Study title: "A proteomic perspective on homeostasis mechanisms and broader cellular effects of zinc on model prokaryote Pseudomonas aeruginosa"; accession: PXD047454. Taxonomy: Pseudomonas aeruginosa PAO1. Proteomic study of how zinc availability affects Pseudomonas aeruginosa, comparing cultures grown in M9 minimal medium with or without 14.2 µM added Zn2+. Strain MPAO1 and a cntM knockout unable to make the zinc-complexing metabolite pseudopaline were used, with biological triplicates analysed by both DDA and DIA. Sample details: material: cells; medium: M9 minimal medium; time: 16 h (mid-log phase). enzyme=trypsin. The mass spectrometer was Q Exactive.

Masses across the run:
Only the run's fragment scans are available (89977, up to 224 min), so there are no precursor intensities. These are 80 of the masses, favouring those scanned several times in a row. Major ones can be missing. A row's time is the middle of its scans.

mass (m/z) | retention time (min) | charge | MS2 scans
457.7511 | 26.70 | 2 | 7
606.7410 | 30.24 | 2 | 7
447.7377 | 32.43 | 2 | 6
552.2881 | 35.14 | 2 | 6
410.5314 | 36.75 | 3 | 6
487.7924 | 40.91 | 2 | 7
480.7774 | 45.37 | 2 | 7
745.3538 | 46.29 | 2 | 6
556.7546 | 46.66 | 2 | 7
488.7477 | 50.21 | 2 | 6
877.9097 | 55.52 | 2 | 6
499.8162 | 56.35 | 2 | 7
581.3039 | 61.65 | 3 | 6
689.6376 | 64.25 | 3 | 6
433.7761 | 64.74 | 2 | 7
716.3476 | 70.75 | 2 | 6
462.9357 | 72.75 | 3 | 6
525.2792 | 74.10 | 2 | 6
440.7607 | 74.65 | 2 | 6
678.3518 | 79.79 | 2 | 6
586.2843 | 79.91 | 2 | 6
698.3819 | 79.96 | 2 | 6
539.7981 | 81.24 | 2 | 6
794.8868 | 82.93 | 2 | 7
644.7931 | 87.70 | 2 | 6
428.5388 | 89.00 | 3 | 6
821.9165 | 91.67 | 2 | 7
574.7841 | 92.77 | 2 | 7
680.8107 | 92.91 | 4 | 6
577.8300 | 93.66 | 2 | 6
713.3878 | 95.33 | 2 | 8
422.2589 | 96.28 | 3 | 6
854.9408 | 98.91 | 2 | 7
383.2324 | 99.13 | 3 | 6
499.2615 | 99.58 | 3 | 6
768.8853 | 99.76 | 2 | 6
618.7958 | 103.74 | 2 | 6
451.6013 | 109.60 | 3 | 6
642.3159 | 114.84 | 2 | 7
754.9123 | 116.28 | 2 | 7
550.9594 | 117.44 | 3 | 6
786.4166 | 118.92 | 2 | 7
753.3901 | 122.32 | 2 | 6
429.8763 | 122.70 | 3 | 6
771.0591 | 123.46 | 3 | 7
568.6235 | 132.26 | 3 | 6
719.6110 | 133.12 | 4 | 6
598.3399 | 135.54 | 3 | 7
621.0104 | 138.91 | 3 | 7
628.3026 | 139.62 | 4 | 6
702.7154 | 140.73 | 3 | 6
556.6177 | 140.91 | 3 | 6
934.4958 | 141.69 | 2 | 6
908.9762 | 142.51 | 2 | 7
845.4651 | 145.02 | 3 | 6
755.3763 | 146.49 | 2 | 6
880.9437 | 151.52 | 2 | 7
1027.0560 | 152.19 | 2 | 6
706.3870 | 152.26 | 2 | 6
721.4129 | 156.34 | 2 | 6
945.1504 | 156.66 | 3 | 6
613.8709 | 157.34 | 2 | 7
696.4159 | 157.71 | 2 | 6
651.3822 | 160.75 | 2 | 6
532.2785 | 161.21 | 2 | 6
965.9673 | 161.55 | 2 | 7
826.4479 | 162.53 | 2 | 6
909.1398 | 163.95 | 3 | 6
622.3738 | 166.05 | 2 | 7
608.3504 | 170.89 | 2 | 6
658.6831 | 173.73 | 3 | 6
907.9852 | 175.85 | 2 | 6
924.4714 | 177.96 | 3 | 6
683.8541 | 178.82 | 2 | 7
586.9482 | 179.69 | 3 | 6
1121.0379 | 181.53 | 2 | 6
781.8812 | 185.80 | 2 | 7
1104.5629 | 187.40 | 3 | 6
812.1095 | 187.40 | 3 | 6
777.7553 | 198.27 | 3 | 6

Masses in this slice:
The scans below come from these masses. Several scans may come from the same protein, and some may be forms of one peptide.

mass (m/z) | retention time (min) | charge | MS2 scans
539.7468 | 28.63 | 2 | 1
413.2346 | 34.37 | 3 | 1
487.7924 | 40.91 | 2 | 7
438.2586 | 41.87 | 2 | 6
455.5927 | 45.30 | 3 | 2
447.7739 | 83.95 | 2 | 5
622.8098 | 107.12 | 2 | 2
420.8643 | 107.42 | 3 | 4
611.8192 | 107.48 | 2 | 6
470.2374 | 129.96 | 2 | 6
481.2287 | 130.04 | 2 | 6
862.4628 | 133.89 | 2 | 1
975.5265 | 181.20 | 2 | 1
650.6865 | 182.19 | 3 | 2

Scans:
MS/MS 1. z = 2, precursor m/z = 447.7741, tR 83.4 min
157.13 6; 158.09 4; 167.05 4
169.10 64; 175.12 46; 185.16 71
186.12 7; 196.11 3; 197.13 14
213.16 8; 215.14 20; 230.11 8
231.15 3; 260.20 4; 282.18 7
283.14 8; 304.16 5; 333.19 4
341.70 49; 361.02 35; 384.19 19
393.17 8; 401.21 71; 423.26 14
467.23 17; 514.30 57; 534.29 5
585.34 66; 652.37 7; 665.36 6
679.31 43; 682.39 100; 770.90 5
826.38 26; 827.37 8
Annotation: y6 = 682.39 | y3 = 401.21 | a2 = 185.16 | y5 = 585.34 | int PA = 169.10 | y4 = 514.30 | y6 2+ = 341.70 | y1 = 175.12 | y3-NH3 = 384.19 | b2 = 213.16 | int LPA = 282.18 | y6-NH3 = 665.36 | y2 = 304.16 | y1-NH3 = 158.09
Peptide matches:
1. VLPALPER | 0.99
From: NADH dehydrogenase (ndh, Q9HVN9)

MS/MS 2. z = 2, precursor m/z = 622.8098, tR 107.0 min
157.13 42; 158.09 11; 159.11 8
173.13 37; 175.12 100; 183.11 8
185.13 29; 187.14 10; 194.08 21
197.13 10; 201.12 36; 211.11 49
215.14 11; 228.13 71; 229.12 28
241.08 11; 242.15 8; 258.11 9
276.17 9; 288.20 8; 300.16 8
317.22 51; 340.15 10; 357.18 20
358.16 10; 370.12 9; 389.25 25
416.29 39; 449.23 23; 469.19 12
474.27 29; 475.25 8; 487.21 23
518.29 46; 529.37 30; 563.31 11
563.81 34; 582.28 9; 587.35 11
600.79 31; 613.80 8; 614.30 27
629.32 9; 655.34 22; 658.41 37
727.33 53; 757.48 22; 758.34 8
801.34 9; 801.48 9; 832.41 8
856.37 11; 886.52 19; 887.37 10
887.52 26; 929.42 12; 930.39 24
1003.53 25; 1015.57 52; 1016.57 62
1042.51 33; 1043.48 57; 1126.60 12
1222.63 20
Annotation: y1 = 175.12 | b6 = 727.33 | y4 = 518.29 | a2 = 157.13 | b2 = 185.13 | p-NH3 2+ = 614.30 | y3 = 389.25 | b4 = 449.23 | y1-NH3 = 158.09 | b7 = 856.37 | p-H2O 2+ = 613.80 | y2 = 288.20
Peptide matches:
1. ALIEYDETLR and a sodium ion in place of a proton (+21.982 Da), position not fixed by the fragments | 0.90
From: Small ribosomal subunit protein uS9 (rpsI, Q9HVY3)

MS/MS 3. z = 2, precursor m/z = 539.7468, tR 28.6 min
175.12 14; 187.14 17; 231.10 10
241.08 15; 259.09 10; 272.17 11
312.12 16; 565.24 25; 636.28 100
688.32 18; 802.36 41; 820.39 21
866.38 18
Annotation: y5 = 636.28 | y4 = 565.24 | y7 = 820.39 | b3-H2O = 312.12 | b2-H2O = 241.08 | y1 = 175.12 | a2 = 231.10 | b2 = 259.09
Peptide matches:
1. EEAIATC[+57.0215]ER | 0.99
From: Uncharacterized protein (PA2729, Q9I0B3)

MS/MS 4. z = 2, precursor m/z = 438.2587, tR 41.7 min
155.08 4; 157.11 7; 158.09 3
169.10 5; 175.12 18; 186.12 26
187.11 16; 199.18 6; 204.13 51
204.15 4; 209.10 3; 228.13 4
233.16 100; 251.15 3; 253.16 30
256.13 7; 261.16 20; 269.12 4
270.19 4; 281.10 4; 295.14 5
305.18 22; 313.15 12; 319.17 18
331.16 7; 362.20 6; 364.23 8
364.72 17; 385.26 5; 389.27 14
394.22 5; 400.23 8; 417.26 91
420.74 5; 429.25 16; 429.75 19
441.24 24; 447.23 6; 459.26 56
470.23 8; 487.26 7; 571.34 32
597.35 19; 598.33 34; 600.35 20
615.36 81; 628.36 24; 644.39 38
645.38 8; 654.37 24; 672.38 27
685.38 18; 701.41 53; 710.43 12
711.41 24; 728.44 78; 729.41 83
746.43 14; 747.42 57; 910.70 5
Annotation: a2 = 233.16 | b3 = 417.26 | b7 = 729.41 | y6 = 615.36 | y7 = 728.44 | y5 = 459.26 | a7 = 701.41 | y2 = 204.13 | a6 = 644.39 | y6-NH3 = 598.33 | b5 = 571.34 | b6 = 672.38 | y2-H2O = 186.12 | b6-H2O = 654.37 | y7-NH3 = 711.41 | y5-H2O = 441.24 | y3 = 305.18 | b2 = 261.16 | y6-H2O = 597.35 | y7 2+ = 364.72 | p-H2O 2+ = 429.25 | y2-NH3 = 187.11 | a3 = 389.27 | y7-H2O = 710.43 | int PGTG = 313.15 | b3-NH3 = 400.23 | int PGT = 256.13 | y4 = 362.20 | int PG = 155.08 | int LR = 270.19
Peptide matches:
1. FLRPGTGK | 0.99
From: Small ribosomal subunit protein uS9 (rpsI, Q9HVY3)

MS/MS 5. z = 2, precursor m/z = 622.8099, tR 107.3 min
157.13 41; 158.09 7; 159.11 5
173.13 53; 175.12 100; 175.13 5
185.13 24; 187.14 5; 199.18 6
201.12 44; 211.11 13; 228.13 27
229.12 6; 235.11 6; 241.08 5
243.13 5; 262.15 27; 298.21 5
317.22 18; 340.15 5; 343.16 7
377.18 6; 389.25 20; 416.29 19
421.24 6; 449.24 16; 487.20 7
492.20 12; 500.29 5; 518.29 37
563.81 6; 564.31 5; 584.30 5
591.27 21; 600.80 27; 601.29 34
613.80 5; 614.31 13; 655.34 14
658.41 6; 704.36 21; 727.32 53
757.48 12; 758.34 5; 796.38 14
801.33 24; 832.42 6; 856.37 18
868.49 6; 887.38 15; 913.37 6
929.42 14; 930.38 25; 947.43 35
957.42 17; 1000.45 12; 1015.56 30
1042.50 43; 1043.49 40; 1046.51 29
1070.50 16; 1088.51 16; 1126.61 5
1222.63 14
The same precursor as scan 2 and at about the same time. Recurring here: scan 2's b2, b4, b6, b7, y1, y3 and y4.
Annotation: y1 = 175.12 | b6 = 727.32 | a9 = 1042.50 | a2 = 157.13 | y4 = 518.29 | y7-NH3 = 930.38 | b2 = 185.13 | y3 = 389.25 | b7 = 856.37 | b8 = 957.42 | b4 = 449.24 | b9 = 1070.50 | a8 = 929.42 | y6 = 796.38 | y1-NH3 = 158.09 | a4 = 421.24 | p-H2O 2+ = 613.80 | y4-H2O = 500.29 | b3 = 298.21
Peptide matches:
1. ALIEYDETLR, carrying a sodium ion in place of a proton (+21.982 Da) at an undetermined site | 0.90
From: Small ribosomal subunit protein uS9 (rpsI, Q9HVY3)

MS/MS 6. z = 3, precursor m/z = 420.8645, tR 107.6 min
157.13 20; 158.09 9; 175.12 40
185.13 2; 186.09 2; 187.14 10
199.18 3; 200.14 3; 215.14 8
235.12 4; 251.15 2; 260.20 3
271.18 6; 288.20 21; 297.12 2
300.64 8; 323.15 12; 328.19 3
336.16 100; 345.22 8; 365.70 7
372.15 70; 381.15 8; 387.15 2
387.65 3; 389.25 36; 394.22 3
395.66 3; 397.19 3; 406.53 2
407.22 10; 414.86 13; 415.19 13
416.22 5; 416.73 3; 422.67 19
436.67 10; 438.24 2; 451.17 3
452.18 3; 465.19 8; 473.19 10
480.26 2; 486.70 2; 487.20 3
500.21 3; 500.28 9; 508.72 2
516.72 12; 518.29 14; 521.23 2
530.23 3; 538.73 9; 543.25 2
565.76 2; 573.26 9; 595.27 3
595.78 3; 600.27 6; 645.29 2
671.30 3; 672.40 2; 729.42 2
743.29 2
Annotation: none made
Peptide matches: no reliable match

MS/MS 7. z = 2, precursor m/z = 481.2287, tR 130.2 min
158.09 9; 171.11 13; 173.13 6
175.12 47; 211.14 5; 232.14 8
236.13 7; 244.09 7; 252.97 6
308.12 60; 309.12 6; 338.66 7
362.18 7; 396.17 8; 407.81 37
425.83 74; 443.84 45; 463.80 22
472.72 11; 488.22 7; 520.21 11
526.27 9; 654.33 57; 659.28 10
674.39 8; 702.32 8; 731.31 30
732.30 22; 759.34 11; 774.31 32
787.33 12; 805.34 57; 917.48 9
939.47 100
Annotation: b3 = 308.12 | y5 = 654.33 | y1 = 175.12 | y6-NH3 = 774.31 | b2 = 171.11 | b7 = 787.33 | p-NH3 2+ = 472.72 | a7 = 759.34 | y4 = 526.27 | y1-NH3 = 158.09 | y2 = 232.14 | y6 2+ = 396.17 | y3-NH3 = 362.18
Peptide matches:
1. GLDQFFGR, carrying a sodium ion in place of a proton (+21.982 Da) at an undetermined site | 0.90
From: Small ribosomal subunit protein uS9 (rpsI, Q9HVY3)

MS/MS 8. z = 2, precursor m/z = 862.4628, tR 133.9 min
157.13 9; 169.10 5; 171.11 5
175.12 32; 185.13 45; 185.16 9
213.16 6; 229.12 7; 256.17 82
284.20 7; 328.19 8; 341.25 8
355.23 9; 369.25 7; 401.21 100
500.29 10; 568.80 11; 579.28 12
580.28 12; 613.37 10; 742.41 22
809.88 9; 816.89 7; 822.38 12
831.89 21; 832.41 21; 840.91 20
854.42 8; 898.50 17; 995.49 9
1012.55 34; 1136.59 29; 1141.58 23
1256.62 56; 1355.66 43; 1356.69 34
Annotation: y3 = 401.21 | b3 = 256.17 | y11 = 1256.62 | b2 = 185.13 | y12 = 1355.66 | y9 = 1012.55 | y1 = 175.12 | y10 = 1141.58 | y6 = 742.41 | y8 = 898.50 | y4 = 500.29 | y5 = 613.37 | int AALV = 355.23 | int LV-CO = 185.16 | a2 = 157.13 | int LVD = 328.19 | a4 = 341.25 | b4 = 369.25 | int ALV = 284.20 | int VE = 229.12 | int LV = 213.16
Peptide matches:
1. LAALVDENGVELVPER | 0.99
From: NADH dehydrogenase (ndh, Q9HVN9)

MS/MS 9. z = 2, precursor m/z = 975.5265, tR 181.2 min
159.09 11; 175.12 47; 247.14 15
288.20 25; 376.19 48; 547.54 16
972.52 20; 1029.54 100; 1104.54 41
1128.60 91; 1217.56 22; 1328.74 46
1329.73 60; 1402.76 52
Annotation: y12 = 1029.54 | y13 = 1128.60 | y15 isotope = 1329.73 | b3 = 376.19 | y1 = 175.12 | y15 = 1328.74 | y2 = 288.20 | y11 = 972.52 | int FV = 247.14
Peptide matches:
1. FDIFVTVVGGGVSGQAGAIR | 0.90
From: Small ribosomal subunit protein uS9 (rpsI, Q9HVY3)

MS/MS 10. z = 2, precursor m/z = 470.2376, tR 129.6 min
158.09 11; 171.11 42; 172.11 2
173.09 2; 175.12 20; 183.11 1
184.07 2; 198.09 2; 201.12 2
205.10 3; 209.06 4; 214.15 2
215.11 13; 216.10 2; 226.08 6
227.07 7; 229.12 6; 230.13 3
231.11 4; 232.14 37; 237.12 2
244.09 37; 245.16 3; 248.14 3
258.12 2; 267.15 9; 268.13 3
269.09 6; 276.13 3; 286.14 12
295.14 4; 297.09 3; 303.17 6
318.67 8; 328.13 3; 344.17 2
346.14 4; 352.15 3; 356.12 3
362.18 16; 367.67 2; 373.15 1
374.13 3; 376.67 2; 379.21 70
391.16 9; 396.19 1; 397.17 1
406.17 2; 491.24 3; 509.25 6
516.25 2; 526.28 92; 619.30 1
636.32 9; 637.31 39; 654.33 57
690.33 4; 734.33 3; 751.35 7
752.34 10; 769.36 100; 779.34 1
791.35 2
Relative to scan 7, this peptide measures about 21.98 Da lighter. Shared peaks include scan 7's b2, y1, y2, y4 and y5. Moved by the same mass: scan 7's b3 to 286.14.
Annotation: y6 = 769.36 | y4 = 526.28 | y3 = 379.21 | y5 = 654.33 | b2 = 171.11 | y5-NH3 = 637.31 | y2 = 232.14 | int DQ = 244.09 | y1 = 175.12 | y3-NH3 = 362.18 | y2-NH3 = 215.11 | b3 = 286.14 | y1-NH3 = 158.09 | y6-NH3 = 752.34 | int DQF = 391.16 | int FF-CO = 267.15 | y6-H2O = 751.35 | y4-NH3 = 509.25 | int LD = 229.12 | int FF = 295.14 | int FG = 205.10 | int QF = 276.13 | int QF-CO = 248.14 | b3-H2O = 268.13 | y6-NH3 2+ = 376.67 | int LD-CO = 201.12 | int DQ-CO = 216.10 | b4-NH3 = 397.17 | b4-H2O = 396.19
Peptide matches:
1. GLDQFFGR | 0.99
From: Small ribosomal subunit protein uS9 (rpsI, Q9HVY3)

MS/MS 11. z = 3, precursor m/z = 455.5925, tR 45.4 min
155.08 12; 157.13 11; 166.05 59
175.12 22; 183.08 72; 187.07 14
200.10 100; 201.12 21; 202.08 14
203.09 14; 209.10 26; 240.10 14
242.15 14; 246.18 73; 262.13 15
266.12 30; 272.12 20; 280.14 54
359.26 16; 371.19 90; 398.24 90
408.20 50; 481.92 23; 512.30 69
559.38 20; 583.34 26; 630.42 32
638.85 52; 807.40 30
Annotation: b2 = 200.10 | y2 = 246.18 | b2-NH3 = 183.08 | y9 2+ = 512.30 | int AAH = 280.14 | y12-NH3 2+ = 638.85 | int QAAH = 408.20 | y6 = 630.42 | int HQ = 266.12 | int AH = 209.10 | y11 2+ = 583.34 | int SL = 201.12 | y5 = 559.38 | y3 = 359.26
Peptide matches:
1. AQAAHQQASLLVK | 0.99
From: NADH dehydrogenase (ndh, Q9HVN9)

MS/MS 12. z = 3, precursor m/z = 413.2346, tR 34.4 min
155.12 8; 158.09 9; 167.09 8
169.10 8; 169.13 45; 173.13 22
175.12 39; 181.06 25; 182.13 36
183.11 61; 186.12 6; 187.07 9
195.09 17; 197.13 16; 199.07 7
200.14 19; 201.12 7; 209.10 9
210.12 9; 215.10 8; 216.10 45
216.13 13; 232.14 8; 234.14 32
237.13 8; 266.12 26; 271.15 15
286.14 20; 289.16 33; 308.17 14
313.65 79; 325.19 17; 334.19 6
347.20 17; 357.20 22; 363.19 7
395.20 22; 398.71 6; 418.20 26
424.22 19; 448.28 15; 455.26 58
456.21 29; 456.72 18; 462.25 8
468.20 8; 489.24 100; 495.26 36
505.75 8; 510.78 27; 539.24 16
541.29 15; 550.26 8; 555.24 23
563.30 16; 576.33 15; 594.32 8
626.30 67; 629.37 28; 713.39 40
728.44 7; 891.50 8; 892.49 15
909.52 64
Annotation: y8 = 909.52 | b2-H2O = 183.11 | y8 2+ = 455.26 | y6 = 713.39 | y2 = 234.14 | a2 = 173.13 | y6 2+ = 357.20 | int PVHQT = 563.30 | y5 = 576.33 | y4 = 448.28 | y8-NH3 = 892.49 | y2-H2O = 216.13 | int QPVH = 462.25 | y8-H2O = 891.50 | b2 = 201.12 | int PVH = 334.19
Peptide matches:
1. ISQPVHQTLSK | 0.99
From: NADH dehydrogenase (ndh, Q9HVN9)
Likely co-fragmented peptide: HGIC[+57.0215]AM[+15.9949]C[+57.0215]YGR, 3+, precursor 414.17. Ions: y1 = 175.12 | b2 = 195.09 | y2 = 232.14 | b3 = 308.17 | y3 = 395.20 | b4 = 468.20 | b5 = 539.24 | y4 = 555.24

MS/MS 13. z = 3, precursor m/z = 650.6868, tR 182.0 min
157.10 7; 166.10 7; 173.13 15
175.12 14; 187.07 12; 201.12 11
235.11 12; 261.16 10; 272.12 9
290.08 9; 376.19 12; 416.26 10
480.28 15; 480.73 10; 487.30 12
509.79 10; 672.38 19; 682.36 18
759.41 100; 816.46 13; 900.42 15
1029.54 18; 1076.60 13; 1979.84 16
Same neutral mass as scan 9, in a different charge state. Recurring here: scan 9's b3, y1 and y12.
Annotation: y8 = 759.41 | y7 = 672.38 | y12 = 1029.54 | int VT-CO = 173.13 | y1 = 175.12 | b3 = 376.19 | y5 = 487.30 | a2 = 235.11 | int VT = 201.12 | int IF = 261.16 | y4 = 416.26 | int VG = 157.10
Peptide matches:
1. FDIFVTVVGGGVSGQAGAIR | 0.90
From: Small ribosomal subunit protein uS9 (rpsI, Q9HVY3)

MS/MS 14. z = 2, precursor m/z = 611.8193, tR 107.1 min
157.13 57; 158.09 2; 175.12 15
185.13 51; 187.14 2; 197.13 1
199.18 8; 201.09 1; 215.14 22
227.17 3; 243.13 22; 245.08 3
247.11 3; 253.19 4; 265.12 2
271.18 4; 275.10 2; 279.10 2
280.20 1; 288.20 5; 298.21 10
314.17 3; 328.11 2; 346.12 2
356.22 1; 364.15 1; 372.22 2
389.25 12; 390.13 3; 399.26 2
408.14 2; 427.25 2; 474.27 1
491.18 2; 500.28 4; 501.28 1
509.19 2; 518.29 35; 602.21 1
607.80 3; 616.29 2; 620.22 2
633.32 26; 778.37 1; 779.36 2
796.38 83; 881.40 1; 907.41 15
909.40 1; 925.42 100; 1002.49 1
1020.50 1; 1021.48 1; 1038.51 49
Compared with scan 2, this peptide measures about 21.98 Da lighter. The peaks in common include that scan's b2, y1, y2, y3 and y4. Moved by the same mass: scan 2's b4 to 427.25.
Annotation: y7 = 925.42 | y6 = 796.38 | a2 = 157.13 | b2 = 185.13 | y8 = 1038.51 | y4 = 518.29 | y5 = 633.32 | int TL = 215.14 | int IE = 243.13 | y1 = 175.12 | y7-H2O = 907.41 | y3 = 389.25 | b3 = 298.21 | int LI-CO = 199.18 | y2 = 288.20 | y4-H2O = 500.28 | y2-NH3 = 271.18 | int LI = 227.17 | int DE = 245.08 | int EYD-H2O = 390.13 | int DET = 346.12 | b4 = 427.25 | int DET-H2O = 328.11 | y3-NH3 = 372.22 | y1-NH3 = 158.09 | int EYD = 408.14 | y6-NH3 = 779.36 | int YD = 279.10 | y5-NH3 = 616.29 | int TL-CO = 187.14 | int YDET = 509.19 | a4 = 399.26 | int LIE = 356.22 | y8-NH3 = 1021.48 | int TL-H2O = 197.13 | y8-H2O = 1020.50 | y6-H2O = 778.37 | b3-H2O = 280.20
Peptide matches:
1. ALIEYDETLR | 0.99
From: Small ribosomal subunit protein uS9 (rpsI, Q9HVY3)

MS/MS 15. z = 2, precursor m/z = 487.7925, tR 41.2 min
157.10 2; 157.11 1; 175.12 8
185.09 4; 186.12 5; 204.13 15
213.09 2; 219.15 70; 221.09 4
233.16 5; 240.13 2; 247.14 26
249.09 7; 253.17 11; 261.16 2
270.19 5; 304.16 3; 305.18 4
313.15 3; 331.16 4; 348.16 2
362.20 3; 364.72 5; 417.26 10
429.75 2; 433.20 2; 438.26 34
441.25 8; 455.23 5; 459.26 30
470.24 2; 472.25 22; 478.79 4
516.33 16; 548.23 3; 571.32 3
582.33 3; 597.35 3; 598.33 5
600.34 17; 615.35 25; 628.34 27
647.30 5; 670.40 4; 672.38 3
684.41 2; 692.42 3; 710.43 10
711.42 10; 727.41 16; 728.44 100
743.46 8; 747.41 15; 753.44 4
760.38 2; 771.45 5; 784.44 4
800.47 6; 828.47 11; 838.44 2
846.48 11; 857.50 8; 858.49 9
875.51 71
Against scan 4, this peptide measures about 99.07 Da heavier. Recurring here: that scan's y2, y3, y4, y5, y6, y7 and y7 2+. Shifted by that mass: that scan's b3 to 516.33 (b4 here), b5 to 670.40 (b6 here), b6 to 771.45 (b7 here), b7 to 828.47 (b8 here).
Annotation: y7 = 728.44 | y8 = 875.51 | a2 = 219.15 | y8 2+ = 438.26 | y5 = 459.26 | b2 = 247.14 | y6 = 615.35 | b4 = 516.33 | y2 = 204.13 | b8 = 828.47 | y7-NH3 = 711.42 | y7-H2O = 710.43 | int FLR = 417.26 | y8-H2O = 857.50 | a7 = 743.46 | y5-H2O = 441.25 | a8 = 800.47 | b7 = 771.45 | int LR = 270.19 | y6-NH3 = 598.33 | int FL-CO = 233.16 | y7 2+ = 364.72 | y2-H2O = 186.12 | b6 = 670.40 | y3 = 305.18 | b7-H2O = 753.44 | p-H2O 2+ = 478.79 | int PGTG = 313.15 | y4 = 362.20 | y6-H2O = 597.35 | int FL = 261.16
Peptide matches:
1. VFLRPGTGK | 0.99
From: Small ribosomal subunit protein uS9 (rpsI, Q9HVY3)

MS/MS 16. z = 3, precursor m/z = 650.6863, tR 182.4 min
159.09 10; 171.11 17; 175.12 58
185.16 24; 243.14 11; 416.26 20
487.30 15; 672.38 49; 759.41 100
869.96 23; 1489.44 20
Same precursor as scan 13 and at about the same time. Shared peaks include that scan's y1, y4, y5, y7 and y8.
Annotation: y8 = 759.41 | y1 = 175.12 | y7 = 672.38 | y4 = 416.26 | y5 = 487.30
Peptide matches:
1. FDIFVTVVGGGVSGQAGAIR | 0.90
From: Small ribosomal subunit protein uS9 (rpsI, Q9HVY3)

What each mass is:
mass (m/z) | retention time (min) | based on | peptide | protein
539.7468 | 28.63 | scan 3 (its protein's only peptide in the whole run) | EEAIATC[+57.0215]ER | Uncharacterized protein (Q9I0B3) (rests on one peptide)
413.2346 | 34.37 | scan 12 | ISQPVHQTLSK | ndh
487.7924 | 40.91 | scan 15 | VFLRPGTGK | rpsI
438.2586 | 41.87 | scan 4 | FLRPGTGK | rpsI
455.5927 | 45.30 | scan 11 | AQAAHQQASLLVK | ndh
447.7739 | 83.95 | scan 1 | VLPALPER | ndh
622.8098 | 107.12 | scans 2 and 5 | ALIEYDETLR, carrying a sodium ion in place of a proton (+21.982 Da) at an undetermined site | rpsI
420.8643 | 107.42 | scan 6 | unknown | -
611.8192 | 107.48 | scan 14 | ALIEYDETLR | rpsI
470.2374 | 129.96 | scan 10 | GLDQFFGR | rpsI
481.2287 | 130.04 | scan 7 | GLDQFFGR with a sodium ion in place of a proton (+21.982 Da) (unlocalised) | rpsI
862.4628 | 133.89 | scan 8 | LAALVDENGVELVPER | ndh
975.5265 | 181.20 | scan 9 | FDIFVTVVGGGVSGQAGAIR | rpsI
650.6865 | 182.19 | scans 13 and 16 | FDIFVTVVGGGVSGQAGAIR | rpsI

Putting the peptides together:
- Scans 1, 8, 11 and 12: 4 peptides of NADH dehydrogenase (ndh, Q9HVN9). These scans cover residues 93-108, 218-236 and 334-346 of its 435 residues.
- Scans 2, 4, 5, 7, 9, 10, 13, 14, 15 and 16: 5 peptides of Small ribosomal subunit protein uS9 (rpsI, Q9HVY3). These scans cover residues 19-27, 34-41, 61-80 and 86-95 of its 130 residues.